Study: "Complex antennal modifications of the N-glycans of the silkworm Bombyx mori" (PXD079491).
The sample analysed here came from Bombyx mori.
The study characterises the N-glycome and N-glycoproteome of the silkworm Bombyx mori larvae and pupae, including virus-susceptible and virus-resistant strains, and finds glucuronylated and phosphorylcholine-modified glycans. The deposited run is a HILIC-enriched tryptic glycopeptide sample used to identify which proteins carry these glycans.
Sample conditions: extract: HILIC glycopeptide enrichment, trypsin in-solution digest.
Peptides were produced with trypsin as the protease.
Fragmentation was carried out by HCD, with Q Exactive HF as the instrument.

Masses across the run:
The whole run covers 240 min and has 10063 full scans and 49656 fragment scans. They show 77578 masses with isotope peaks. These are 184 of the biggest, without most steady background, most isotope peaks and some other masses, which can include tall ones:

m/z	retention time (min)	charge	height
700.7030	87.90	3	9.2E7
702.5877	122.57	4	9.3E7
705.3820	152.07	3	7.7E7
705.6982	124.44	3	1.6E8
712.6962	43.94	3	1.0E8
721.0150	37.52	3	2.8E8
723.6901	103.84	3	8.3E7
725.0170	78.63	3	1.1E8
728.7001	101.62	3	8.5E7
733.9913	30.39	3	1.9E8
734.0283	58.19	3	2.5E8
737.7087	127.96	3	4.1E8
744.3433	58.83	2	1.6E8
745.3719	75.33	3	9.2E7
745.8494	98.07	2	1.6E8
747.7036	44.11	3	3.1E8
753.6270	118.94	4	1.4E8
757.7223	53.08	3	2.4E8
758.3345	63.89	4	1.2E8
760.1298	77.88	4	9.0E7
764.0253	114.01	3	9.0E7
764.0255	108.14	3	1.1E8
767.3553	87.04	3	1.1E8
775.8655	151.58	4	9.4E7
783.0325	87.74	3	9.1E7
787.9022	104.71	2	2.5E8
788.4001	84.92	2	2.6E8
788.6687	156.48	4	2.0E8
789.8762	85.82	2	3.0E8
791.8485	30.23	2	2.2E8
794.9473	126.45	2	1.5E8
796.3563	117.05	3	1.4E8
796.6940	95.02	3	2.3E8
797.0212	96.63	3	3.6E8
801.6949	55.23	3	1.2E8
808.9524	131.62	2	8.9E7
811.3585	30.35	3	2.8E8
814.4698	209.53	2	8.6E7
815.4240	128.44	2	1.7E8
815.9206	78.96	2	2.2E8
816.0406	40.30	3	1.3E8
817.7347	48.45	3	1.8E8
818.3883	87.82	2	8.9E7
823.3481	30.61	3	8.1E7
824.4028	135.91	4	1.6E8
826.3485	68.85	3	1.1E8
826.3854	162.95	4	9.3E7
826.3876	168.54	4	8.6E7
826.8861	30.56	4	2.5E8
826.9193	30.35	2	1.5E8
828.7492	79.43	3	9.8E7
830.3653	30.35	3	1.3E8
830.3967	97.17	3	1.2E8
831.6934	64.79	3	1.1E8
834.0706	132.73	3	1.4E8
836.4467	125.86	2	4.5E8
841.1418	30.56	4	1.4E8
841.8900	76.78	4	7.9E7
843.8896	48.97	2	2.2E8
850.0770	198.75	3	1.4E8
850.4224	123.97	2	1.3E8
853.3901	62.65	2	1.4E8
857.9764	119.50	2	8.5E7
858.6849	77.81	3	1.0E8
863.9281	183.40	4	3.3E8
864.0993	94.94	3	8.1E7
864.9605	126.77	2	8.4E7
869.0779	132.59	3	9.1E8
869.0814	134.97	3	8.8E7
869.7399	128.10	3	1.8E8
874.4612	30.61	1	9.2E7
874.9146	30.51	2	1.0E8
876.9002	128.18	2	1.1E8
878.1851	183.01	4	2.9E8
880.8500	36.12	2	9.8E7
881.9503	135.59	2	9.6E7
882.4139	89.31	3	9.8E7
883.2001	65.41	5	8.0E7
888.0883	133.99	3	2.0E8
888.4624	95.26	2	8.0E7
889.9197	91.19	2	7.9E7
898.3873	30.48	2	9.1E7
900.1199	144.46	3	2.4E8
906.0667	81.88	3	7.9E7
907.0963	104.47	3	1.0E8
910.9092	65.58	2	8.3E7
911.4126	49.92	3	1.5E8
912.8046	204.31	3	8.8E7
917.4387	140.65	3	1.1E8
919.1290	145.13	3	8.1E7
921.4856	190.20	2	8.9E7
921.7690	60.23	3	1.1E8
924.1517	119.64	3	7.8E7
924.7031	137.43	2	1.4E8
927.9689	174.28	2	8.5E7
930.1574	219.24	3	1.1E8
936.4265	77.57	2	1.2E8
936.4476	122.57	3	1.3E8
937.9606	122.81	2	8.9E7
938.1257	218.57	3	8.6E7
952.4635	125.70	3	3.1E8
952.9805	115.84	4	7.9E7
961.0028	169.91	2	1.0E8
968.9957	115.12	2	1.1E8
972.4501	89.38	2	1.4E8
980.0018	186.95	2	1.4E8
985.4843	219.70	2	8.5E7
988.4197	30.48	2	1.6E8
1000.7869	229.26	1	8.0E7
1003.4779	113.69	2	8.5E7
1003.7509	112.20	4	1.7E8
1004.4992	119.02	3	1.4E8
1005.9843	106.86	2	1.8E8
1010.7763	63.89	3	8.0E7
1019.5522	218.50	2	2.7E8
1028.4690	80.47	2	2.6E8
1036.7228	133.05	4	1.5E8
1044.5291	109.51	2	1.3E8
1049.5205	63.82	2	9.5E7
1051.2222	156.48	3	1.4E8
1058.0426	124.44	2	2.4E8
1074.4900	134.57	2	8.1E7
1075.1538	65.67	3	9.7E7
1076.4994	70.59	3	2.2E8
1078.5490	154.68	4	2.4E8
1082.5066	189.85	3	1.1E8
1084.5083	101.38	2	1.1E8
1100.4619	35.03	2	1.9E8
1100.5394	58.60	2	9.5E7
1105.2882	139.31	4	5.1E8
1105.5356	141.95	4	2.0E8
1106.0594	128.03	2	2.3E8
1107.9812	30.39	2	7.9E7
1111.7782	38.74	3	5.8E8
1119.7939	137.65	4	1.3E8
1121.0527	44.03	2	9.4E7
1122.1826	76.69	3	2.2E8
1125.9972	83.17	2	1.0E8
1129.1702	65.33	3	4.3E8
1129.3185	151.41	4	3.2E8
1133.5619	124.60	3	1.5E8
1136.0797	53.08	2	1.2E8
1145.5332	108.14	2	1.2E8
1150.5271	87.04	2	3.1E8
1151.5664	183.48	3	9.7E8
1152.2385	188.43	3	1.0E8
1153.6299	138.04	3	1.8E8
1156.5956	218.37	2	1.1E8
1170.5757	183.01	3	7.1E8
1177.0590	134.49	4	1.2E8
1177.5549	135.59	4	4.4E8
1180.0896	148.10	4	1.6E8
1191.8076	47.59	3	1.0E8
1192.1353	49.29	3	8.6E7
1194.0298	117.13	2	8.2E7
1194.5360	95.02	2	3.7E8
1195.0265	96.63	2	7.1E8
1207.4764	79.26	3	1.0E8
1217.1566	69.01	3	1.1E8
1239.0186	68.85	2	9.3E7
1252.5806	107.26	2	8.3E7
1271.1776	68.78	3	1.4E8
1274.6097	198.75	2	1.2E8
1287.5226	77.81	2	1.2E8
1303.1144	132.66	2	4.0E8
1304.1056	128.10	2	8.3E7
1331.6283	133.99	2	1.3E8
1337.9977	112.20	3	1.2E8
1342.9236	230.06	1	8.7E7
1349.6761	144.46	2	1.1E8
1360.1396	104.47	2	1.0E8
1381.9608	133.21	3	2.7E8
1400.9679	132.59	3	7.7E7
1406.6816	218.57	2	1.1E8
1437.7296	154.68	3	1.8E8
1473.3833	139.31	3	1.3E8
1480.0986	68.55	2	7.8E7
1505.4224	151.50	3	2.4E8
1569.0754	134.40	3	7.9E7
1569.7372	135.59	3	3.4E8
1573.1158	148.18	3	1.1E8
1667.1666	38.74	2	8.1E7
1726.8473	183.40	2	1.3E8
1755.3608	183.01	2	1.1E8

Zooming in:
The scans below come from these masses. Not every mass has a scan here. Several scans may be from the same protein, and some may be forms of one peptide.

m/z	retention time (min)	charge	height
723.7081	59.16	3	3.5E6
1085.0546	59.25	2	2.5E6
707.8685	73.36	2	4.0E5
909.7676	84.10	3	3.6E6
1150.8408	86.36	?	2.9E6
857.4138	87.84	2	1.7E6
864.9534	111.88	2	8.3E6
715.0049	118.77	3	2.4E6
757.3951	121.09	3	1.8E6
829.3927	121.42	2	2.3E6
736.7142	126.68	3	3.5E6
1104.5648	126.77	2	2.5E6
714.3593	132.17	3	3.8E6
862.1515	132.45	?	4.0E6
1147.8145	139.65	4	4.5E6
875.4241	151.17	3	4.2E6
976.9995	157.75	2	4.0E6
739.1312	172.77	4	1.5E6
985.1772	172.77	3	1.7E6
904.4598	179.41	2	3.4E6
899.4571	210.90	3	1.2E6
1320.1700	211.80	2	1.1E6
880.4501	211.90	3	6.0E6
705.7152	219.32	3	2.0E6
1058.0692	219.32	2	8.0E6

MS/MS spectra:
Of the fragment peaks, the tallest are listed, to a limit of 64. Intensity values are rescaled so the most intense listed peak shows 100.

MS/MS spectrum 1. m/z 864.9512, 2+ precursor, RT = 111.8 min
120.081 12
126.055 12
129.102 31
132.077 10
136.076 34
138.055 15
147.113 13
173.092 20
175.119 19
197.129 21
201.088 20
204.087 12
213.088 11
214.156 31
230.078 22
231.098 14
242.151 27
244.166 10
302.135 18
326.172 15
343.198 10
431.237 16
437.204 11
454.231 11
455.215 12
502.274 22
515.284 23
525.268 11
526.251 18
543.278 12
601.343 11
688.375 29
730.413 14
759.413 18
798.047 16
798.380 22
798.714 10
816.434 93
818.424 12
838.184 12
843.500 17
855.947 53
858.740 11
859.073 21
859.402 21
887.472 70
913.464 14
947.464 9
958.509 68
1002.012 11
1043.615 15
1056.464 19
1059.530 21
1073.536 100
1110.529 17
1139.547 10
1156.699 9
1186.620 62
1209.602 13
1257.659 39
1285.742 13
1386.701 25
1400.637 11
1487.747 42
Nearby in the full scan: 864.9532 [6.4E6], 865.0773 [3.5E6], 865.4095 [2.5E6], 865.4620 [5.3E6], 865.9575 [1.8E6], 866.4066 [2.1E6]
Ions assigned: [(175.119, "y1+ +R"), (431.237, "y4+ +GQA"), (502.274, "y5+ +A"), (601.343, "y6+ +V"), (688.375, "y7+ +S"), (759.413, "y8+ +A"), (816.434, "y9+ +G"), (887.472, "y10+ +A"), (958.509, "y11+ +A"), (1073.536, "y12+ +D"), (1186.620, "y13+ +L"), (1257.659, "y14+ +A"), (1386.701, "y15+ +E"), (1487.747, "y16+ +T"), (242.151, "b2+ +QL"), (343.198, "b3+ +T"), (543.278, "b5+ +EA"), (913.464, "b9+"), (326.172, "b3-NH3+"), (454.231, "b4-H2O+"), (455.215, "b4-NH3+"), (525.268, "b5-H2O+"), (526.251, "b5-NH3+"), (1209.602, "b13-H2O+"), (214.156, "a2+"), (515.284, "a5+"), (855.947, "precursor-H2O++"), (173.092, "EA-CO internal"), (201.088, "EA internal"), (213.088, "TE-H2O internal"), (231.098, "TE internal"), (302.135, "TEA internal")]
Top hit: QLTEALDAAGASVAGQAR, 0.99

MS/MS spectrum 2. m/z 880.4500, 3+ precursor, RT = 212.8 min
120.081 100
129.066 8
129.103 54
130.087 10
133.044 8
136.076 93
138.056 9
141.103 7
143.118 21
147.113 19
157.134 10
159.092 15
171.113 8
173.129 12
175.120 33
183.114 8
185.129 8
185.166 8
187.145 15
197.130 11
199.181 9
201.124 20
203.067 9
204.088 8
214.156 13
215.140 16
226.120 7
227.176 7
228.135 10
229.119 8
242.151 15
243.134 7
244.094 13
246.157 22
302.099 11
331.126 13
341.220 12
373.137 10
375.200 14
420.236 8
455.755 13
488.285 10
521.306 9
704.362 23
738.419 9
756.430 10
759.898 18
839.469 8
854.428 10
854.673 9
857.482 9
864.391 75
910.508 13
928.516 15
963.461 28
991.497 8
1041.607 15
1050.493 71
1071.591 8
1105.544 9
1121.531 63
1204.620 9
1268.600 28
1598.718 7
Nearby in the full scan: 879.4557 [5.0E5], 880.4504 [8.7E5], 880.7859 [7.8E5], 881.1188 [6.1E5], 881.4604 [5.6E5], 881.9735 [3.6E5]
Ions assigned: [(175.120, "y1+ +R"), (246.157, "y2+ +A"), (375.200, "y3+ +E"), (488.285, "y4+ +L"), (704.362, "y6+ +SE"), (864.391, "y7+ +C[Carbamidomethyl]"), (963.461, "y8+ +V"), (1050.493, "y9+ +S"), (1121.531, "y10+ +A"), (1268.600, "y11+ +F"), (1598.718, "y14+ +SDQ"), (242.151, "b2+ +QL"), (341.220, "b3+ +V"), (756.430, "b7+"), (857.482, "b8+ +T"), (928.516, "b9+ +A"), (1041.607, "b10+ +L"), (738.419, "b7-H2O+"), (839.469, "b8-H2O+"), (910.508, "b9-H2O+"), (214.156, "a2+"), (157.134, "AL-CO internal"), (173.129, "TV-CO internal"), (183.114, "TV-H2O internal"), (185.129, "AL internal"), (201.124, "TV internal"), (203.067, "SD internal"), (215.140, "EL-CO internal"), (228.135, "VQ internal"), (243.134, "EL internal"), (244.094, "DQ internal"), (331.126, "SDQ internal"), (120.081, "immonium F"), (133.044, "immonium C(cam)")]
Top hit: QLVQSTVTALSDQFASVC[Carbamidomethyl]SELEAR, 0.99

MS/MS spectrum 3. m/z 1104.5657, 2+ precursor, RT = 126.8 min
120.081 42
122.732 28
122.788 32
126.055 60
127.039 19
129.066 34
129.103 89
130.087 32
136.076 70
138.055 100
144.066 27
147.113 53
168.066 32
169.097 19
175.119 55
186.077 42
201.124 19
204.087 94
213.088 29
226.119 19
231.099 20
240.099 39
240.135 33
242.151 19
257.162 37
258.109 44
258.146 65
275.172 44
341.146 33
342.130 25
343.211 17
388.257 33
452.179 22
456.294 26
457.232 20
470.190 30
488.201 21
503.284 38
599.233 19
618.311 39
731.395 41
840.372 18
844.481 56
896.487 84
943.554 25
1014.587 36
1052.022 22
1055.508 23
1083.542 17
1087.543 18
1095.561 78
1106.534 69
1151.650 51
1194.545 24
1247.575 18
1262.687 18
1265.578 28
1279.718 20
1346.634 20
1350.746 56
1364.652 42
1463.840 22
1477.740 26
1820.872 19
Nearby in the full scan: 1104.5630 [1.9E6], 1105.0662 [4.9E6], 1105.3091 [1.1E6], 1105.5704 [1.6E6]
Ions assigned: [(147.113, "y1+ +K"), (275.172, "y2+ +Q"), (388.257, "y3+ +I"), (503.284, "y4+ +D"), (618.311, "y5+ +D"), (731.395, "y6+ +L"), (844.481, "y7+ +L"), (943.554, "y8+ +V"), (1014.587, "y9+ +A"), (1151.650, "y10+ +H"), (1279.718, "y11+ +Q"), (1350.746, "y12+ +A"), (1463.840, "y13+ +L"), (258.109, "b2+ +EQ"), (488.201, "b4+ +TE"), (1194.545, "b10+"), (1265.578, "b11+ +A"), (1364.652, "b12+ +V"), (1477.740, "b13+ +L"), (1820.872, "b16+ +LDD"), (129.103, "y1-H2O+"), (130.087, "y1-NH3+"), (257.162, "y2-H2O+"), (258.146, "y2-NH3+"), (1262.687, "y11-NH3+"), (240.099, "b2-H2O+"), (341.146, "b3-H2O+"), (342.130, "b3-NH3+"), (470.190, "b4-H2O+"), (599.233, "b5-H2O+"), (840.372, "b7-H2O+"), (1247.575, "b11-H2O+"), (1346.634, "b12-H2O+"), (1095.561, "precursor-H2O++"), (213.088, "TE-H2O internal"), (231.099, "TE internal"), (242.151, "QL internal"), (457.232, "LLDD internal")]
Top hit: EQTEEQLAQHAVLLDDIQK, 0.99

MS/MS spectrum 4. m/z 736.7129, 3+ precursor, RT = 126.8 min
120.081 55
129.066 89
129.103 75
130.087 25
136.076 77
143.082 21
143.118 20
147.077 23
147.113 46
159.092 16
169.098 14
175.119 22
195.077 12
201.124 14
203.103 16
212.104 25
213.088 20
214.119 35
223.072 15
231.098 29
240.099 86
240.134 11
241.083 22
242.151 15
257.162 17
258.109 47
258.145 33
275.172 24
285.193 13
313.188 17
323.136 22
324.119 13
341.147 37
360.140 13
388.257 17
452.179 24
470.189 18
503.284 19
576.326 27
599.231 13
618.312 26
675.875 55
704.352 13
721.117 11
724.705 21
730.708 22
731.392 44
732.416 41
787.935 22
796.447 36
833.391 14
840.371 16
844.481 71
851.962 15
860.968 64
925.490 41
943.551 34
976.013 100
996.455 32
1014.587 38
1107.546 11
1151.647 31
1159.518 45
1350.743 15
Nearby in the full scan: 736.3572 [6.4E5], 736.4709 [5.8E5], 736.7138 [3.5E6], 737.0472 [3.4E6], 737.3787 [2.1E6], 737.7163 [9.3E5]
The same neutral mass as scan 3, at another charge and at about the same time. Shared peaks include scan 3's y4+, y5+, y6+, y7+, y8+, y9+, y10+ and y12+.
Ions assigned: [(147.113, "y1+ +K"), (275.172, "y2+ +Q"), (388.257, "y3+ +I"), (503.284, "y4+ +D"), (618.312, "y5+ +D"), (731.392, "y6+ +L"), (844.481, "y7+ +L"), (943.551, "y8+ +V"), (1014.587, "y9+ +A"), (1151.647, "y10+ +H"), (576.326, "y10++"), (1350.743, "y12+ +AQ"), (675.875, "y12++"), (732.416, "y13++ +L"), (796.447, "y14++ +Q"), (860.968, "y15++ +E"), (925.490, "y16++ +E"), (976.013, "y17++ +T"), (258.109, "b2+ +EQ"), (129.103, "y1-H2O+"), (130.087, "y1-NH3+"), (257.162, "y2-H2O+"), (258.145, "y2-NH3+"), (787.935, "y14-NH3++"), (851.962, "y15-H2O++"), (240.099, "b2-H2O+"), (241.083, "b2-NH3+"), (341.147, "b3-H2O+"), (470.189, "b4-H2O+"), (599.231, "b5-H2O+"), (840.371, "b7-H2O+"), (730.708, "precursor-H2O+++"), (203.103, "TE-CO internal"), (213.088, "TE-H2O internal"), (231.098, "TE internal"), (242.151, "QL internal"), (313.188, "QLA internal"), (360.140, "TEE internal")]
Top hit: EQTEEQLAQHAVLLDDIQK, 0.99

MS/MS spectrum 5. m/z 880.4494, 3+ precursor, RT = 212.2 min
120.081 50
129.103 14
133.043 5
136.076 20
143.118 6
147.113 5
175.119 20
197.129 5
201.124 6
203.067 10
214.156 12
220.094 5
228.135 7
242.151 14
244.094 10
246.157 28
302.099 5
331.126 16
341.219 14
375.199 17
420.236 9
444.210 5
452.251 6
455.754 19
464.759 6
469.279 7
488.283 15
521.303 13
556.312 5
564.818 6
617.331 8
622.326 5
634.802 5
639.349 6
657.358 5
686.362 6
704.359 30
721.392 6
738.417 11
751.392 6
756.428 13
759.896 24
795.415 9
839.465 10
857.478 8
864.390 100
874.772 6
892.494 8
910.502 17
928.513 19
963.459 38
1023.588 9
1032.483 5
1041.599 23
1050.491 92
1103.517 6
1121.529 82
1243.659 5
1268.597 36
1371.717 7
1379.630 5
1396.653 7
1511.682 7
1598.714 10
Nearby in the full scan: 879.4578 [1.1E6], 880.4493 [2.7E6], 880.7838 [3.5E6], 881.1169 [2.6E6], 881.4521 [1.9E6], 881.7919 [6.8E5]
The same precursor as scan 2. The peaks in common include scan 2's y4+, y6+, y7+, y8+, y9+, y10+, y11+ and y14+.
Ions assigned: [(175.119, "y1+ +R"), (246.157, "y2+ +A"), (375.199, "y3+ +E"), (488.283, "y4+ +L"), (617.331, "y5+ +E"), (704.359, "y6+ +S"), (864.390, "y7+ +C[Carbamidomethyl]"), (963.459, "y8+ +V"), (1050.491, "y9+ +S"), (1121.529, "y10+ +A"), (1268.597, "y11+ +F"), (634.802, "y11++"), (1396.653, "y12+ +Q"), (1511.682, "y13+ +D"), (1598.714, "y14+ +S"), (242.151, "b2+ +QL"), (341.219, "b3+ +V"), (469.279, "b4+ +Q"), (556.312, "b5+ +S"), (657.358, "b6+ +T"), (756.428, "b7+ +V"), (857.478, "b8+ +T"), (928.513, "b9+ +A"), (1041.599, "b10+ +L"), (1243.659, "b12+ +SD"), (1371.717, "b13+ +Q"), (1032.483, "y9-H2O+"), (1103.517, "y10-H2O+"), (1379.630, "y12-NH3+"), (452.251, "b4-NH3+"), (639.349, "b6-H2O+"), (738.417, "b7-H2O+"), (839.465, "b8-H2O+"), (910.502, "b9-H2O+"), (1023.588, "b10-H2O+"), (214.156, "a2+"), (874.772, "precursor-NH3+++"), (201.124, "TV internal"), (203.067, "SD internal"), (228.135, "VQ internal"), (244.094, "DQ internal"), (331.126, "SDQ internal"), (444.210, "LSDQ internal"), (120.081, "immonium F"), (133.043, "immonium C(cam)")]
Top hit: QLVQSTVTALSDQFASVC[Carbamidomethyl]SELEAR, 0.98

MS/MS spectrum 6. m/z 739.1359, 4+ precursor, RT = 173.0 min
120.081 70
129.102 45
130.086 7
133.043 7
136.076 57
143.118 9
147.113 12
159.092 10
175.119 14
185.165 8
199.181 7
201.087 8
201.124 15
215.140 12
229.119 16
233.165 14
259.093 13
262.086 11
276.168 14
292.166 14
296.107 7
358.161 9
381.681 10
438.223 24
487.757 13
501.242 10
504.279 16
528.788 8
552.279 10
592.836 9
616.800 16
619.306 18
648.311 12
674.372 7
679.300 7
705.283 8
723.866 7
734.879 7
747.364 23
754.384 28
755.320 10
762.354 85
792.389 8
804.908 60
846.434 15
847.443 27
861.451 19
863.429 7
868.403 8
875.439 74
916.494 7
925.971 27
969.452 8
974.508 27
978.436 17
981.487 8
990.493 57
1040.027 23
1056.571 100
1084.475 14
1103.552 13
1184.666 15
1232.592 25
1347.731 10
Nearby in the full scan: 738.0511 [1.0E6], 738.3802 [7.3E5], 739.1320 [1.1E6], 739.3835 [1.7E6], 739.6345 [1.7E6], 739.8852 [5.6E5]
Ions assigned: [(175.119, "y1+ +R"), (276.168, "y2+ +T"), (504.279, "y4+ +VE"), (619.306, "y5+ +D"), (747.364, "y6+ +Q"), (846.434, "y7+ +V"), (1056.571, "y9+ +PI"), (528.788, "y9++"), (1184.666, "y10+ +K"), (592.836, "y10++"), (1347.731, "y11+ +Y"), (674.372, "y11++"), (754.384, "y12++ +C[Carbamidomethyl]"), (804.908, "y13++ +T"), (861.451, "y14++ +I"), (925.971, "y15++ +E"), (990.493, "y16++ +E"), (1040.027, "y17++ +V"), (501.242, "b4+"), (648.311, "b5+ +F"), (762.354, "b6+ +N"), (381.681, "b6++"), (875.439, "b7+ +I"), (438.223, "b7++"), (974.508, "b8+ +V"), (487.757, "b8++"), (1103.552, "b9+ +E"), (552.279, "b9++"), (1232.592, "b10+ +E"), (616.800, "b10++"), (723.866, "b12++ +IT"), (981.487, "y16-H2O++"), (847.443, "a7+"), (201.124, "VE-CO internal"), (215.140, "IT internal"), (229.119, "VE internal"), (259.093, "EE internal"), (262.086, "TC[Carbamidomethyl] internal"), (292.166, "YK internal"), (358.161, "VEE internal"), (120.081, "immonium F"), (133.043, "immonium C(cam)"), (136.076, "immonium Y")]
Top hit: RQESFNIVEEITC[Carbamidomethyl]YKPIVQDVETR, 0.99

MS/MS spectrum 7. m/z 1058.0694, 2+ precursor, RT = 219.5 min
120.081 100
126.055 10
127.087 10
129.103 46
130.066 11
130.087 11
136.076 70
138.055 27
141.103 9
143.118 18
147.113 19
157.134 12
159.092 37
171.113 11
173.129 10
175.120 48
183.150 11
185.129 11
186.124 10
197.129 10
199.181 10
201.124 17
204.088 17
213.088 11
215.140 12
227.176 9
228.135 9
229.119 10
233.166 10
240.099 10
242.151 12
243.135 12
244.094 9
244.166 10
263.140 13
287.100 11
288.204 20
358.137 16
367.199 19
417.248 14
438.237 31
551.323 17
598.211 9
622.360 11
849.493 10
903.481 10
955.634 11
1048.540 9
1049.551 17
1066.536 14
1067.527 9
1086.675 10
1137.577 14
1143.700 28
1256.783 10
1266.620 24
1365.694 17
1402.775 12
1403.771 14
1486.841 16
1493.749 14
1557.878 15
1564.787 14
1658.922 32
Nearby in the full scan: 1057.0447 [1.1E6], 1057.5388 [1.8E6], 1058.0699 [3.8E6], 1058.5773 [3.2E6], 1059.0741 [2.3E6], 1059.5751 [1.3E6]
Ions assigned: [(175.120, "y1+ +R"), (288.204, "y2+ +L"), (903.481, "y8+"), (1066.536, "y9+ +Y"), (1137.577, "y10+ +A"), (1266.620, "y11+ +E"), (1365.694, "y12+ +V"), (1493.749, "y13+ +Q"), (1564.787, "y14+ +A"), (367.199, "b4+"), (438.237, "b5+ +A"), (551.323, "b6+ +L"), (622.360, "b7+ +A"), (849.493, "b9+ +QV"), (197.129, "a2+"), (242.151, "VAA internal"), (136.076, "immonium Y")]
Top hit: [Gln->pyro-Glu]-QLAAALAQVEAYC[Carbamidomethyl]VDVAALR, 0.99

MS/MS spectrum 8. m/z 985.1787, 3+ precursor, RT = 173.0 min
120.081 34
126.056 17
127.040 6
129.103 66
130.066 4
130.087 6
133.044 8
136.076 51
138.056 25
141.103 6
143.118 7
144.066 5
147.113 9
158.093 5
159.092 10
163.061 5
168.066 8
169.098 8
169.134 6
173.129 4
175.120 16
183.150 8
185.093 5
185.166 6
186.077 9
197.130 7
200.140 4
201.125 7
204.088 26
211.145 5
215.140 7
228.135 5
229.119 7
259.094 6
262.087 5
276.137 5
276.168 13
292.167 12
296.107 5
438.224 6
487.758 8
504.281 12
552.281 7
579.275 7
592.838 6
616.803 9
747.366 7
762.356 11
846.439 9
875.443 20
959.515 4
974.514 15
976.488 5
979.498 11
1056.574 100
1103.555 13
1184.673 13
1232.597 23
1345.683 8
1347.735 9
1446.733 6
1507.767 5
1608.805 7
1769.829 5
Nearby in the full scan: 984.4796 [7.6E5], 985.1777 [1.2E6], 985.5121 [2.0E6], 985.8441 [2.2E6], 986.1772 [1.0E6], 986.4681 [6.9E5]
The same neutral mass as scan 6, at another charge and at about the same time. The peaks in common include scan 6's y2+, y4+, y6+, y7+, y9+, y10+, y10++ and y11+.
Ions assigned: [(175.120, "y1+ +R"), (276.168, "y2+ +T"), (504.281, "y4+ +VE"), (747.366, "y6+ +QD"), (846.439, "y7+ +V"), (959.515, "y8+ +I"), (1056.574, "y9+ +P"), (1184.673, "y10+ +K"), (592.838, "y10++"), (1347.735, "y11+ +Y"), (1507.767, "y12+ +C[Carbamidomethyl]"), (1608.805, "y13+ +T"), (762.356, "b6+"), (875.443, "b7+ +I"), (438.224, "b7++"), (974.514, "b8+ +V"), (487.758, "b8++"), (1103.555, "b9+ +E"), (552.281, "b9++"), (1232.597, "b10+ +E"), (616.803, "b10++"), (1345.683, "b11+ +I"), (1446.733, "b12+ +T"), (1769.829, "b14+ +C[Carbamidomethyl]Y"), (158.093, "y1-NH3+"), (979.498, "precursor-NH3+++"), (183.150, "PI-CO internal"), (197.130, "IT-H2O internal"), (200.140, "NI-CO internal"), (201.125, "VE-CO internal"), (211.145, "PI internal"), (215.140, "IT internal"), (228.135, "NI internal"), (229.119, "VE internal"), (259.094, "EE internal"), (262.087, "TC[Carbamidomethyl] internal"), (292.167, "YK internal"), (120.081, "immonium F"), (133.044, "immonium C(cam)"), (136.076, "immonium Y")]
Top hit: RQESFNIVEEITC[Carbamidomethyl]YKPIVQDVETR, 0.99

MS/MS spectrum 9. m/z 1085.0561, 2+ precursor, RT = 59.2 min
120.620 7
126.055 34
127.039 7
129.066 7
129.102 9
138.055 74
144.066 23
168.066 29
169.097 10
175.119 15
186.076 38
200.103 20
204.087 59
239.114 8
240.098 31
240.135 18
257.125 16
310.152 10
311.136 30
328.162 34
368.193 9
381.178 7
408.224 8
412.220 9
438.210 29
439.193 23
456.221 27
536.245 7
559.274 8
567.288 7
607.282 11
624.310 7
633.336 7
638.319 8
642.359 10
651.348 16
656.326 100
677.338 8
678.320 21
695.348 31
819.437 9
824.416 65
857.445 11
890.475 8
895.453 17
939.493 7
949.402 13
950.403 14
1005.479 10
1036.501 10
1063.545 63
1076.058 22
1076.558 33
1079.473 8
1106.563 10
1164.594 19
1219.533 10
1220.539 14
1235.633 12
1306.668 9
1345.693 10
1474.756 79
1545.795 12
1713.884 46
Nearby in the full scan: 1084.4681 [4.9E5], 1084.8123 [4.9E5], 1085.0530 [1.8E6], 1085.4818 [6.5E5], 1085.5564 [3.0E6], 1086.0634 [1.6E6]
Ions assigned: [(175.119, "y1+ +R"), (642.359, "y5+"), (939.493, "y15++"), (1076.058, "precursor-H2O++"), (1076.558, "precursor-NH3++")]
Top hit: YKHIEEEIDNKKPELQR, 0.60

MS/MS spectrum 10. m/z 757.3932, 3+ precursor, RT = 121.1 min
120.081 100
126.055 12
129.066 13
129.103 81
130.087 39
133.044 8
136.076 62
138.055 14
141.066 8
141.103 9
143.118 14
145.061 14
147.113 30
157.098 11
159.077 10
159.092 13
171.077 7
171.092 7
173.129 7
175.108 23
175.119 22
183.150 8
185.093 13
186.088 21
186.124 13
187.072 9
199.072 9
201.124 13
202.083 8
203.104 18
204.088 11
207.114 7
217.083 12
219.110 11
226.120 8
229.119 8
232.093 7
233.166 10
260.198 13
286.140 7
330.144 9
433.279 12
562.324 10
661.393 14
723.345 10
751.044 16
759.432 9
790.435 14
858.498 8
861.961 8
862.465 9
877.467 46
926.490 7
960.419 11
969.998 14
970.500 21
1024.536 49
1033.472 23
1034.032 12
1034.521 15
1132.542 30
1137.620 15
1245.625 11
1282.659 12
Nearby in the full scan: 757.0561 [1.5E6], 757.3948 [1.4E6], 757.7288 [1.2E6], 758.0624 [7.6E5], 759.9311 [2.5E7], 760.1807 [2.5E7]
Ions assigned: [(147.113, "y1+ +K"), (433.279, "y4+ +TGK"), (562.324, "y5+ +E"), (661.393, "y6+ +V"), (790.435, "y7+ +E"), (877.467, "y8+ +S"), (1024.536, "y9+ +F"), (1137.620, "y10+ +I"), (1034.032, "y18++"), (203.104, "b2+ +TT"), (1033.472, "b9+"), (1132.542, "b10+ +V"), (1245.625, "b11+ +I"), (129.103, "y1-H2O+"), (130.087, "y1-NH3+"), (185.093, "b2-H2O+"), (286.140, "b3-H2O+"), (175.108, "a2+"), (141.066, "TG-H2O internal"), (159.077, "TG internal"), (186.124, "GK internal"), (199.072, "TD-H2O internal"), (201.124, "DI-CO internal"), (217.083, "TD internal"), (229.119, "DI internal"), (120.081, "immonium F")]
Top hit: TTTDIDKEEVIFSEVETGKK with an M+1 precursor, 0.99

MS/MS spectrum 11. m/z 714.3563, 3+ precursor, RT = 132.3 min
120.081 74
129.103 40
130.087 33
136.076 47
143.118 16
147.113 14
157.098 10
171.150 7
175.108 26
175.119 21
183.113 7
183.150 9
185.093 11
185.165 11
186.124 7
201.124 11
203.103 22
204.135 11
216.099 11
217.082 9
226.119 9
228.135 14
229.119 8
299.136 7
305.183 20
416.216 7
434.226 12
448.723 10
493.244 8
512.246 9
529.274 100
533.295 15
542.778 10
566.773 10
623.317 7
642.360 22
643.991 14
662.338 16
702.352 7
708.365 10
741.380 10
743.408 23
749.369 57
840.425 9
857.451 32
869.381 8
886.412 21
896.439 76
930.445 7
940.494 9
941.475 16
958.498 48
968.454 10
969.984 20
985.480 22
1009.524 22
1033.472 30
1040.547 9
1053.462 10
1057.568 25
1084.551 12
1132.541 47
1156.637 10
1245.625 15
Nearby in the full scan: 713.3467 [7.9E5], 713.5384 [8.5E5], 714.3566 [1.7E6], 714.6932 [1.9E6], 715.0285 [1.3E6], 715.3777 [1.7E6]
Ions assigned: [(147.113, "y1+ +K"), (204.135, "y2+ +G"), (305.183, "y3+ +T"), (434.226, "y4+ +E"), (533.295, "y5+ +V"), (662.338, "y6+ +E"), (749.369, "y7+ +S"), (896.439, "y8+ +F"), (448.723, "y8++"), (1009.524, "y9+ +I"), (969.984, "y17++"), (203.103, "b2+ +TT"), (1033.472, "b9+"), (1132.541, "b10+ +V"), (566.773, "b10++"), (1245.625, "b11+ +I"), (623.317, "b11++"), (129.103, "y1-H2O+"), (130.087, "y1-NH3+"), (186.124, "y2-H2O+"), (416.216, "y4-H2O+"), (185.093, "b2-H2O+"), (886.412, "b8-H2O+"), (175.108, "a2+"), (201.124, "DI-CO internal"), (217.082, "TD internal"), (229.119, "DI internal"), (120.081, "immonium F")]
Top hit: TTTDIDKEEVIFSEVETGK, 0.99

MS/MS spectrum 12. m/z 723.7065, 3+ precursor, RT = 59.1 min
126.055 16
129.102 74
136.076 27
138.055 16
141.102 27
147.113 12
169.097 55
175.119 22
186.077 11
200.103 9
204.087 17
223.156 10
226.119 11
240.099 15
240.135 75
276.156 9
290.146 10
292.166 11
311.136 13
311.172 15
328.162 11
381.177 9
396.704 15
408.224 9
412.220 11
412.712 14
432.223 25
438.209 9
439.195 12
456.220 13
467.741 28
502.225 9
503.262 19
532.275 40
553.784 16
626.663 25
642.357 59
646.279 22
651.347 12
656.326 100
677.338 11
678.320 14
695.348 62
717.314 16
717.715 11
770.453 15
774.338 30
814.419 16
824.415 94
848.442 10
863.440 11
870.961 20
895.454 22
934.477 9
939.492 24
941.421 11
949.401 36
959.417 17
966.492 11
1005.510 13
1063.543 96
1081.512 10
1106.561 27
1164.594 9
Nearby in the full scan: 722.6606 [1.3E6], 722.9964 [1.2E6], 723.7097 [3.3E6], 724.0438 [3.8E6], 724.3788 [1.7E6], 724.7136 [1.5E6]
Ions assigned: [(175.119, "y1+ +R"), (642.357, "y5+"), (770.453, "y6+ +K"), (814.419, "y13++"), (870.961, "y14++ +I"), (939.492, "y15++ +H"), (626.663, "y15+++"), (292.166, "b2+ +YK"), (456.220, "b7-H2O++"), (717.715, "precursor-H2O+++"), (136.076, "immonium Y")]
Top hit: YKHIEEEIDNKKPELQR, 0.90

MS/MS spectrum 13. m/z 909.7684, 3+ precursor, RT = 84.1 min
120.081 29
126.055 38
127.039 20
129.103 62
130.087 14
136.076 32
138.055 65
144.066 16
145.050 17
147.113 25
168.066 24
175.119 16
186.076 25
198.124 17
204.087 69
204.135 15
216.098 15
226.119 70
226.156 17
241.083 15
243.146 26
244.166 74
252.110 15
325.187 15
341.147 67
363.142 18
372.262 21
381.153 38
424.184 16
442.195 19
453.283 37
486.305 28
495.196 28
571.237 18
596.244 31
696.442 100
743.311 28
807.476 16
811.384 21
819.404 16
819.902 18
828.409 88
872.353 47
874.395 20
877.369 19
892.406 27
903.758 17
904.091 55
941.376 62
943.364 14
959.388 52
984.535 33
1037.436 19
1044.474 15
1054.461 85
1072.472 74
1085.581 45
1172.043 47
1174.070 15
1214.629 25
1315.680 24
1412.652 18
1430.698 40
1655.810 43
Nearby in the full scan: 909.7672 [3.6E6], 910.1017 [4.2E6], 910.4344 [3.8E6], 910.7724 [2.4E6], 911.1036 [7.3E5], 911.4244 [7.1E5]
Ions assigned: [(147.113, "y1+ +K"), (244.166, "y2+ +P"), (372.262, "y3+ +K"), (486.305, "y4+ +N"), (696.442, "y6+ +PI"), (984.535, "y8+ +C[Carbamidomethyl]Q"), (1085.581, "y9+ +T"), (1214.629, "y10+ +E"), (1315.680, "y11+ +T"), (1430.698, "y12+ +D"), (1655.810, "y14+ +PQ"), (828.409, "y14++"), (1174.070, "y20++"), (381.153, "b3+ +NEH"), (495.196, "b4+ +N"), (596.244, "b5+ +T"), (743.311, "b6+ +F"), (872.353, "b7+ +E"), (959.388, "b8+ +S"), (1072.472, "b9+ +L"), (129.103, "y1-H2O+"), (130.087, "y1-NH3+"), (226.156, "y2-H2O+"), (807.476, "y7-NH3+"), (819.404, "y14-H2O++"), (819.902, "y14-NH3++"), (363.142, "b3-H2O+"), (941.376, "b8-H2O+"), (1054.461, "b9-H2O+"), (216.098, "a2+"), (1044.474, "a9+"), (903.758, "precursor-H2O+++"), (904.091, "precursor-NH3+++"), (198.124, "PQ-CO internal"), (226.119, "PQ internal"), (243.146, "NK internal"), (252.110, "HN internal"), (325.187, "PIN internal"), (341.147, "PQD internal"), (442.195, "PQDT internal"), (453.283, "PINK internal"), (571.237, "PQDTE internal"), (120.081, "immonium F")]
Top hit: NEHNTFESLPQDTETC[Carbamidomethyl]QPINKPK, 0.99

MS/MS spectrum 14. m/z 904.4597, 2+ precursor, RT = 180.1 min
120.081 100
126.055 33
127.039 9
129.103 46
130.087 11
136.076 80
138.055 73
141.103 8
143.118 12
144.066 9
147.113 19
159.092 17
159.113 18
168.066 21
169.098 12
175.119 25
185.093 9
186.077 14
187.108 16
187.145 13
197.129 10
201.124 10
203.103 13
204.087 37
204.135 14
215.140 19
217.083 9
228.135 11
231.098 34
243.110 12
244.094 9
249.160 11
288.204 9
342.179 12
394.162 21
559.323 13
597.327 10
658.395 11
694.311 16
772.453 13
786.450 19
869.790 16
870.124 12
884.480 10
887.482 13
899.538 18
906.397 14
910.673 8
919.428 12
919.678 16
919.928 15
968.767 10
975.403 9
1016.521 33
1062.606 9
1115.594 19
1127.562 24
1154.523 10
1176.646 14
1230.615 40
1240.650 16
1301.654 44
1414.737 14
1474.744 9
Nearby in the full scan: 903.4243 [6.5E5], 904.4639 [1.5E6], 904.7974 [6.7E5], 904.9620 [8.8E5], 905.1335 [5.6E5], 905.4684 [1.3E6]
Ions assigned: [(175.119, "y1+ +R"), (288.204, "y2+ +I"), (772.453, "y6+"), (887.482, "y7+ +D"), (1016.521, "y8+ +E"), (1115.594, "y9+ +V"), (1230.615, "y10+ +D"), (1301.654, "y11+ +A"), (1414.737, "y12+ +L"), (231.098, "b2+ +TE"), (394.162, "b3+ +Y"), (203.103, "a2+"), (136.076, "immonium Y"), (159.092, "immonium W")]
Top hit: TEYLADVEDVQAWIR, 0.99

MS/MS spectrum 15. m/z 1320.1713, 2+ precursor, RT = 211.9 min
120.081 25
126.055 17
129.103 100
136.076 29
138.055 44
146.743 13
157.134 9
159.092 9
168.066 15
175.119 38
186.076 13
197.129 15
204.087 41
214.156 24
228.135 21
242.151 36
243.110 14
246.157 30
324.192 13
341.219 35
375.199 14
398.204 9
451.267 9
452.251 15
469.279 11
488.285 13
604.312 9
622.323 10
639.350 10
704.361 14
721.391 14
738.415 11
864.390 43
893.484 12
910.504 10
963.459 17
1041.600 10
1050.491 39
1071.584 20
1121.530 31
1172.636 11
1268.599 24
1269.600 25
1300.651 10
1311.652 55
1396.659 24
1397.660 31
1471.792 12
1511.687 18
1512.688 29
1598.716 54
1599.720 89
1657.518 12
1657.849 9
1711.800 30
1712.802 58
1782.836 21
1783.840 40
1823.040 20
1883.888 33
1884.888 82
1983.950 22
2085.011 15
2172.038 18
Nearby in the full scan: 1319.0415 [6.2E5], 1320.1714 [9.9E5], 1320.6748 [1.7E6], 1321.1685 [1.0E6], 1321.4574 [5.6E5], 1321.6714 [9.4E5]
The same neutral mass as scan 2, at another charge. Recurring here: that scan's y4+, y6+, y7+, y8+, y9+, y10+, y11+ and y14+.
Ions assigned: [(175.119, "y1+ +R"), (246.157, "y2+ +A"), (375.199, "y3+ +E"), (488.285, "y4+ +L"), (704.361, "y6+ +SE"), (864.390, "y7+ +C[Carbamidomethyl]"), (963.459, "y8+ +V"), (1050.491, "y9+ +S"), (1121.530, "y10+ +A"), (1268.599, "y11+ +F"), (1396.659, "y12+ +Q"), (1511.687, "y13+ +D"), (1598.716, "y14+ +S"), (1711.800, "y15+ +L"), (1782.836, "y16+ +A"), (1883.888, "y17+ +T"), (242.151, "b2+ +QL"), (341.219, "b3+ +V"), (469.279, "b4+ +Q"), (1041.600, "b10+"), (324.192, "b3-NH3+"), (451.267, "b4-H2O+"), (452.251, "b4-NH3+"), (639.350, "b6-H2O+"), (738.415, "b7-H2O+"), (910.504, "b9-H2O+"), (214.156, "a2+"), (1311.652, "precursor-NH3++"), (228.135, "VQ internal"), (120.081, "immonium F"), (1269.600, "y11+ isotope"), (1397.660, "y12+ isotope"), (1512.688, "y13+ isotope"), (1599.720, "y14+ isotope"), (1712.802, "y15+ isotope"), (1783.840, "y16+ isotope")]
Top hit: QLVQSTVTALSDQFASVC[Carbamidomethyl]SELEAR, 0.99

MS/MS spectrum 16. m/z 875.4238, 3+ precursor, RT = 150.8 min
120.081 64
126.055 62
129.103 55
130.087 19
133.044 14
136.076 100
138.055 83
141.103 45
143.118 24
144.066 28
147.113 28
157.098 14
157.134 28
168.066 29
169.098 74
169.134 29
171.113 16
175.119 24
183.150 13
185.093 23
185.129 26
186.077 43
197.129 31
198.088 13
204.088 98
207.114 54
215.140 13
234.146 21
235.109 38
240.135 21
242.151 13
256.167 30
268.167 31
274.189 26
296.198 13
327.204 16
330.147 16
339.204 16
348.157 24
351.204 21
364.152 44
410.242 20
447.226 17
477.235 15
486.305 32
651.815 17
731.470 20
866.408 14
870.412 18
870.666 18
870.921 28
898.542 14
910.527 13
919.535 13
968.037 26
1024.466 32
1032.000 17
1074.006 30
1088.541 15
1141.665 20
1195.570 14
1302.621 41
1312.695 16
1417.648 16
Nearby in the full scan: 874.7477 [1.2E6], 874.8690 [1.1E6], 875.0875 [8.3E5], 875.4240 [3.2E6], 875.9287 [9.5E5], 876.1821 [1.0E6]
Ions assigned: [(175.119, "y1+ +R"), (274.189, "y2+ +V"), (1302.621, "y11+"), (651.815, "y11++"), (1417.648, "y12+ +D"), (1024.466, "y18++"), (1074.006, "y19++ +V"), (235.109, "b2+ +SF"), (364.152, "b3+ +E"), (477.235, "b4+ +I"), (870.921, "y15-H2O++"), (207.114, "a2+"), (120.081, "immonium F")]
Top hit: SFEIVDSSEIVDPLDESKDEDVR with an M+1 precursor, 0.90

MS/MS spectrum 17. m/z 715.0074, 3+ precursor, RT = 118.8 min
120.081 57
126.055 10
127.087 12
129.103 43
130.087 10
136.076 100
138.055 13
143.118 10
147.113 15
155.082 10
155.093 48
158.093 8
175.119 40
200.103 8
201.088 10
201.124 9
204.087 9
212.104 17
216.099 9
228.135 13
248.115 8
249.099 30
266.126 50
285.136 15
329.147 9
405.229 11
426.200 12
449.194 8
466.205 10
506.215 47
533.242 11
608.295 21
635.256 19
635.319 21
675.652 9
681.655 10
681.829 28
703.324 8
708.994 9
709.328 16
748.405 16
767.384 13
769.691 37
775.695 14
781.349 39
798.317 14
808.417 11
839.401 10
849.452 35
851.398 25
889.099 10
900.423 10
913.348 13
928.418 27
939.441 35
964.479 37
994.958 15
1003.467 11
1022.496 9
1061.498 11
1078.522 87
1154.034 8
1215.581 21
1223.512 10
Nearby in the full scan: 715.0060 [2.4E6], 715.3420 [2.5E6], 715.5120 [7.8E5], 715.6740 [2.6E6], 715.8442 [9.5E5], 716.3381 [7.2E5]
Ions assigned: [(175.119, "y1+ +R"), (405.229, "y3+ +VM"), (635.319, "y5+ +TE"), (748.405, "y6+ +L"), (849.452, "y7+ +T"), (964.479, "y8+ +D"), (1078.522, "y9+ +N"), (1215.581, "y10+ +H"), (608.295, "y10++"), (681.829, "y11++ +F"), (839.401, "y14++ +LSD"), (939.441, "y16++ +AE"), (1003.467, "y17++ +Q"), (266.126, "b2+ +HQ"), (466.205, "b4+ +AE"), (781.349, "b7+ +LSD"), (928.418, "b8+ +F"), (533.242, "b9++ +H"), (158.093, "y1-NH3+"), (1061.498, "y9-NH3+"), (994.958, "y17-NH3++"), (248.115, "b2-H2O+"), (249.099, "b2-NH3+"), (900.423, "a8+"), (708.994, "precursor-H2O+++"), (709.328, "precursor-NH3+++"), (200.103, "QA internal"), (201.088, "AE internal"), (201.124, "LS internal"), (285.136, "FH internal"), (329.147, "QAE internal"), (120.081, "immonium F")]
Top hit: HQAELSDFHNDTLTEVMR, 0.99

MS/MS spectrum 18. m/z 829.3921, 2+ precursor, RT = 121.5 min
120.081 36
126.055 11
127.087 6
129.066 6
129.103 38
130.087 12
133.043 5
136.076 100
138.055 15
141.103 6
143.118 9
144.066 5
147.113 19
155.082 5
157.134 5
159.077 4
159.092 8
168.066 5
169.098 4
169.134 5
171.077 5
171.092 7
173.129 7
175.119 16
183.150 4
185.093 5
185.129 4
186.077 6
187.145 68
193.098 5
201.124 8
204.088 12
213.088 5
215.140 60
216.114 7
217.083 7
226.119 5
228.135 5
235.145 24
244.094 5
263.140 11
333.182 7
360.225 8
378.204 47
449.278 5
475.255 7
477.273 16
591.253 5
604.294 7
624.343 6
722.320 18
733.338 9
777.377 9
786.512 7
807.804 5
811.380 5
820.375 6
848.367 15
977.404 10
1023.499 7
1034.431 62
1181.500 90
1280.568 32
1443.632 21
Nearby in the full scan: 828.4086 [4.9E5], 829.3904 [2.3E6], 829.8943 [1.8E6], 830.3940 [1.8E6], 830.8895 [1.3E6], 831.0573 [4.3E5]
Ions assigned: [(147.113, "y1+ +K"), (360.225, "y3+ +NV"), (475.255, "y4+ +D"), (604.294, "y5+ +E"), (733.338, "y6+ +E"), (848.367, "y7+ +D"), (977.404, "y8+ +E"), (1034.431, "y9+ +G"), (1181.500, "y10+ +F"), (591.253, "y10++"), (1280.568, "y11+ +V"), (1443.632, "y12+ +Y"), (722.320, "y12++"), (215.140, "b2+ +TL"), (378.204, "b3+ +Y"), (477.273, "b4+ +V"), (624.343, "b5+ +F"), (129.103, "y1-H2O+"), (130.087, "y1-NH3+"), (187.145, "a2+"), (449.278, "a4+"), (820.375, "precursor-H2O++"), (235.145, "YV-CO internal"), (263.140, "YV internal"), (120.081, "immonium F"), (136.076, "immonium Y")]
Top hit: TLYVFGEDEEDNVK, 0.99

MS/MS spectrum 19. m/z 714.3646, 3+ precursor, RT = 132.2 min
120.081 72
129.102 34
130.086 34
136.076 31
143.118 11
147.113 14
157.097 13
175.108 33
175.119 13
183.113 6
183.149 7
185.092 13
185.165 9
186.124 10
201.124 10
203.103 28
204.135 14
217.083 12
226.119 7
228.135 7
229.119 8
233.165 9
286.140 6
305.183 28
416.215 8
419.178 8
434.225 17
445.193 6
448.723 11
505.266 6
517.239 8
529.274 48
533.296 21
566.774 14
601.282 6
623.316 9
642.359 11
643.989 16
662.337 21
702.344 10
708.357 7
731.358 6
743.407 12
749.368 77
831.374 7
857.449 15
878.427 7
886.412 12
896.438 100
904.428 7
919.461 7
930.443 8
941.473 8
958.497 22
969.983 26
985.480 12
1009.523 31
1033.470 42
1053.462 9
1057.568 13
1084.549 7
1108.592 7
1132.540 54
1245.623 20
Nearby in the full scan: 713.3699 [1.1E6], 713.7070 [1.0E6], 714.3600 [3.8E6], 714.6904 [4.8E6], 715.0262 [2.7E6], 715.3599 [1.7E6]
Same precursor as scan 11 and at about the same time. Recurring here: that scan's y4+, y5+, y6+, y7+, y8+, y8++, y9+ and y17++.
Ions assigned: [(147.113, "y1+ +K"), (204.135, "y2+ +G"), (305.183, "y3+ +T"), (434.225, "y4+ +E"), (533.296, "y5+ +V"), (662.337, "y6+ +E"), (749.368, "y7+ +S"), (896.438, "y8+ +F"), (448.723, "y8++"), (1009.523, "y9+ +I"), (505.266, "y9++"), (1108.592, "y10+ +V"), (919.461, "y16++"), (969.983, "y17++ +T"), (203.103, "b2+ +TT"), (419.178, "b4+ +TD"), (904.428, "b8+"), (1033.470, "b9+ +E"), (517.239, "b9++"), (1132.540, "b10+ +V"), (566.774, "b10++"), (1245.623, "b11+ +I"), (623.316, "b11++"), (129.102, "y1-H2O+"), (130.086, "y1-NH3+"), (186.124, "y2-H2O+"), (416.215, "y4-H2O+"), (731.358, "y7-H2O+"), (878.427, "y8-H2O+"), (185.092, "b2-H2O+"), (286.140, "b3-H2O+"), (886.412, "b8-H2O+"), (175.108, "a2+"), (708.357, "precursor-H2O+++"), (201.124, "DI-CO internal"), (217.083, "TD internal"), (229.119, "DI internal"), (445.193, "TDID internal"), (120.081, "immonium F")]
Top hit: TTTDIDKEEVIFSEVETGK, 0.99

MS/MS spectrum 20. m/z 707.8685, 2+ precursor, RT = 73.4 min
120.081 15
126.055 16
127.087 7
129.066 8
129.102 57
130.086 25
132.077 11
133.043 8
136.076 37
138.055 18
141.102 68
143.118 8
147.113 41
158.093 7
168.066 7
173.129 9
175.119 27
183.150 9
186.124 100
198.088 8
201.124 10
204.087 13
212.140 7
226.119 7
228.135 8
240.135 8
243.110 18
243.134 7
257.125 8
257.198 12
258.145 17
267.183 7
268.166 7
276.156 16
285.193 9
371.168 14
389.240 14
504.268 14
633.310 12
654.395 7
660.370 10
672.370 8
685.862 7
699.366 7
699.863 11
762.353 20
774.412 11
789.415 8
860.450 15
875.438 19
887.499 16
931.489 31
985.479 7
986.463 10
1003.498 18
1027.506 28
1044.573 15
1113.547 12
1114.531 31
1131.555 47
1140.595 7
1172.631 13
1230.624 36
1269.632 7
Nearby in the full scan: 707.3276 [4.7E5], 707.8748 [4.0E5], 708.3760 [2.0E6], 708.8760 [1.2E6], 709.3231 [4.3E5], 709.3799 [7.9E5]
Ions assigned: [(175.119, "y1+ +R"), (660.370, "y6+"), (789.415, "y7+ +E"), (860.450, "y8+ +A"), (931.489, "y9+ +A"), (1044.573, "y10+ +I"), (1172.631, "y11+ +Q"), (243.110, "b2+ +[Carbamidomethyl]-GQ"), (371.168, "b3+ +Q"), (158.093, "y1-NH3+")]
Top hit: [Carbamidomethyl]-GQQIAAEGTVIDR, 0.70

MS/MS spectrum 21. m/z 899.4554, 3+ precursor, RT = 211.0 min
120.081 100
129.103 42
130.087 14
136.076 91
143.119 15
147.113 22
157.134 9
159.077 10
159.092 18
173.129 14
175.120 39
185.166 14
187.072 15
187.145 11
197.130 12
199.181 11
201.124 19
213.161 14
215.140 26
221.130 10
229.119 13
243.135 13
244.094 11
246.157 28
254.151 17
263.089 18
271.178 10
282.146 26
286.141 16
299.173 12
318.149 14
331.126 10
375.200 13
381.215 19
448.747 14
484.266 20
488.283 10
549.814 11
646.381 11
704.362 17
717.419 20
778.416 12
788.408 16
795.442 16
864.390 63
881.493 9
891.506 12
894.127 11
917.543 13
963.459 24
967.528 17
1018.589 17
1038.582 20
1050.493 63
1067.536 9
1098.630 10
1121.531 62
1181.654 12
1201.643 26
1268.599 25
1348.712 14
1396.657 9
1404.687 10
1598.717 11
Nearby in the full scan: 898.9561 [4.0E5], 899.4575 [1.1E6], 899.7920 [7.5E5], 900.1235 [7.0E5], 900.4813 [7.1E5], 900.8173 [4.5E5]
Ions assigned: [(175.120, "y1+ +R"), (246.157, "y2+ +A"), (375.200, "y3+ +E"), (488.283, "y4+ +L"), (704.362, "y6+ +SE"), (864.390, "y7+ +C[Carbamidomethyl]"), (963.459, "y8+ +V"), (1050.493, "y9+ +S"), (1121.531, "y10+ +A"), (1268.599, "y11+ +F"), (1396.657, "y12+ +Q"), (1598.717, "y14+ +SD"), (299.173, "b2+ +[Carbamidomethyl]-QL"), (1098.630, "b10+"), (282.146, "b2-NH3+"), (381.215, "b3-NH3+"), (795.442, "b7-H2O+"), (967.528, "b9-H2O+"), (271.178, "a2+"), (159.077, "AS internal"), (173.129, "TV-CO internal"), (185.166, "LV-CO internal"), (201.124, "TV internal"), (213.161, "LV internal"), (215.140, "EL-CO internal"), (243.135, "EL internal"), (244.094, "DQ internal"), (331.126, "SDQ internal"), (120.081, "immonium F")]
Top hit: [Carbamidomethyl]-QLVQSTVTALSDQFASVC[Carbamidomethyl]SELEAR, 0.25

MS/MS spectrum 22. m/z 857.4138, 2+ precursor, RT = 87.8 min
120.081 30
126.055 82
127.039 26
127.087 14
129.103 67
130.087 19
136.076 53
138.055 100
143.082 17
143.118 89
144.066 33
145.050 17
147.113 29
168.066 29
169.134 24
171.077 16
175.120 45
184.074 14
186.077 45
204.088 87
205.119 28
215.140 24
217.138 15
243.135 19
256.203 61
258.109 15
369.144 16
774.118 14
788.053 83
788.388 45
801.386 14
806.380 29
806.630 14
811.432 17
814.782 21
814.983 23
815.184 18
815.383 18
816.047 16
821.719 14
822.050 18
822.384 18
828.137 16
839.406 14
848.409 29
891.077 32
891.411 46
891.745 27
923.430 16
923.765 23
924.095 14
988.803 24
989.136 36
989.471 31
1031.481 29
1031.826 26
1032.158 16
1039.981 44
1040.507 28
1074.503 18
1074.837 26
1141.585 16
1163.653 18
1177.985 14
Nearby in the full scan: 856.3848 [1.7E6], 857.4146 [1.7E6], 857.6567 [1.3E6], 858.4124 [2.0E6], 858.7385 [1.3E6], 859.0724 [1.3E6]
Ions assigned: [(147.113, "y1+ +K"), (811.432, "y7+"), (1040.507, "y9+ +TQ"), (1141.585, "y10+ +T"), (243.135, "b2+ +IE"), (129.103, "y1-H2O+"), (130.087, "y1-NH3+"), (215.140, "a2+"), (848.409, "precursor-H2O++"), (120.081, "immonium F")]
Top hit: IEDTNTTQTSSEFLK, 0.90

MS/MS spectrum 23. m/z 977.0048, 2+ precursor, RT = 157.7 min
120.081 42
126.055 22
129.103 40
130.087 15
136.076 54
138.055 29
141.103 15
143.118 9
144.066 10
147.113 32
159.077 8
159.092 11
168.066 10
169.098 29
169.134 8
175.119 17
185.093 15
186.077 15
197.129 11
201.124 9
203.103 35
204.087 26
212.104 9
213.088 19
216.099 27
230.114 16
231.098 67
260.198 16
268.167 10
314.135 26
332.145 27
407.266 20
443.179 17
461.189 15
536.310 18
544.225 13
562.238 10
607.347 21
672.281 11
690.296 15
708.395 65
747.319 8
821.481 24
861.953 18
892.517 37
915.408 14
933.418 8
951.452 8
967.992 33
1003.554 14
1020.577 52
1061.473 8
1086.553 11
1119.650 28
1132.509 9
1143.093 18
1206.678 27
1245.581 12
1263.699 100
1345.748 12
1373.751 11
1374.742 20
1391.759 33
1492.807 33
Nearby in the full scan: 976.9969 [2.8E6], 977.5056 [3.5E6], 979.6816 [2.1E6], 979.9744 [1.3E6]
Ions assigned: [(147.113, "y1+ +K"), (260.198, "y2+ +I"), (407.266, "y3+ +F"), (536.310, "y4+ +E"), (607.347, "y5+ +A"), (708.395, "y6+ +T"), (821.481, "y7+ +I"), (892.517, "y8+ +A"), (1020.577, "y9+ +Q"), (1119.650, "y10+ +V"), (1206.678, "y11+ +S"), (1263.699, "y12+ +G"), (1391.759, "y13+ +Q"), (1492.807, "y14+ +T"), (861.953, "y16++ +TE"), (231.098, "b2+ +TE"), (332.145, "b3+ +T"), (461.189, "b4+ +E"), (562.238, "b5+ +T"), (690.296, "b6+ +Q"), (747.319, "b7+ +G"), (933.418, "b9+ +SV"), (1061.473, "b10+ +Q"), (1132.509, "b11+ +A"), (129.103, "y1-H2O+"), (130.087, "y1-NH3+"), (1003.554, "y9-NH3+"), (1373.751, "y13-H2O+"), (1374.742, "y13-NH3+"), (213.088, "b2-H2O+"), (314.135, "b3-H2O+"), (443.179, "b4-H2O+"), (544.225, "b5-H2O+"), (672.281, "b6-H2O+"), (915.408, "b9-H2O+"), (203.103, "a2+"), (967.992, "precursor-H2O++"), (212.104, "TQ-H2O internal"), (230.114, "TQ internal"), (120.081, "immonium F")]
Top hit: TETETQGSVQAITAEFIK, 0.99

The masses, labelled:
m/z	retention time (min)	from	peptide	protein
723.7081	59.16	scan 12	YKHIEEEIDNKKPELQR	Nesprin-1 (A0A8R2LZE5)
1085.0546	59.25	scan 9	YKHIEEEIDNKKPELQR (uncertain)	Nesprin-1 (A0A8R2LZE5), if the peptide is right
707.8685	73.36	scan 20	[Carbamidomethyl]-GQQIAAEGTVIDR (uncertain)	Nesprin-1 (A0A8R2LZE5), if the peptide is right
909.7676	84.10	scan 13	NEHNTFESLPQDTETC[Carbamidomethyl]QPINKPK	Nesprin-1 (A0A8R2LZE5)
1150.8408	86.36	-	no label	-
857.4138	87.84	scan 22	IEDTNTTQTSSEFLK	Nesprin-1 (A0A8R2LZE5)
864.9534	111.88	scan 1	QLTEALDAAGASVAGQAR	Nesprin-1 (A0A8R2LZE5)
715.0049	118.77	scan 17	HQAELSDFHNDTLTEVMR	Nesprin-1 (A0A8R2LZE5)
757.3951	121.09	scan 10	TTTDIDKEEVIFSEVETGKK with an M+1 precursor	Nesprin-1 (A0A8R2LZE5)
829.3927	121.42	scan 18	TLYVFGEDEEDNVK	Nesprin-1 (A0A8R2LZE5)
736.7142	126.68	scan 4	EQTEEQLAQHAVLLDDIQK	Nesprin-1 (A0A8R2LZE5)
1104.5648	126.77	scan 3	EQTEEQLAQHAVLLDDIQK	Nesprin-1 (A0A8R2LZE5)
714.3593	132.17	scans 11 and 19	TTTDIDKEEVIFSEVETGK	Nesprin-1 (A0A8R2LZE5)
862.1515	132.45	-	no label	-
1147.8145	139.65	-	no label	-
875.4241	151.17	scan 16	SFEIVDSSEIVDPLDESKDEDVR with an M+1 precursor	Nesprin-1 (A0A8R2LZE5)
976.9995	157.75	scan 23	TETETQGSVQAITAEFIK	Nesprin-1 (A0A8R2LZE5)
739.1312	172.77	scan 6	RQESFNIVEEITC[Carbamidomethyl]YKPIVQDVETR	Nesprin-1 (A0A8R2LZE5)
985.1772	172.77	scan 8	RQESFNIVEEITC[Carbamidomethyl]YKPIVQDVETR	Nesprin-1 (A0A8R2LZE5)
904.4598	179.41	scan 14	TEYLADVEDVQAWIR	Nesprin-1 (A0A8R2LZE5)
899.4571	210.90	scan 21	[Carbamidomethyl]-QLVQSTVTALSDQFASVC[Carbamidomethyl]SELEAR (only a guess)	Nesprin-1 (A0A8R2LZE5), if the peptide is right
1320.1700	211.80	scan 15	QLVQSTVTALSDQFASVC[Carbamidomethyl]SELEAR	Nesprin-1 (A0A8R2LZE5)
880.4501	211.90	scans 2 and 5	QLVQSTVTALSDQFASVC[Carbamidomethyl]SELEAR	Nesprin-1 (A0A8R2LZE5)
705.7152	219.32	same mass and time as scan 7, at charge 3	[Gln->pyro-Glu]-QLAAALAQVEAYC[Carbamidomethyl]VDVAALR	Nesprin-1 (A0A8R2LZE5)
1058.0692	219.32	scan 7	[Gln->pyro-Glu]-QLAAALAQVEAYC[Carbamidomethyl]VDVAALR	Nesprin-1 (A0A8R2LZE5)

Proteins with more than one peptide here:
- Scans 1, 2, 3, 4, 5, 6, 7, 8, 10, 11, 12, 13, 14, 15, 16, 17, 18, 19, 22 and 23: 15 peptides of Nesprin-1 (A0A8R2LZE5). These scans cover residues 5944-5960, 6042-6060, 6630-6647, 7459-7472, 7537-7551, 7606-7629, 7829-7866, 8367-8386, 8477-8491, 8893-8916, 9648-9688 and 9740-9762 of its 16960 residues. Scans 9, 20 and 21 may belong here too.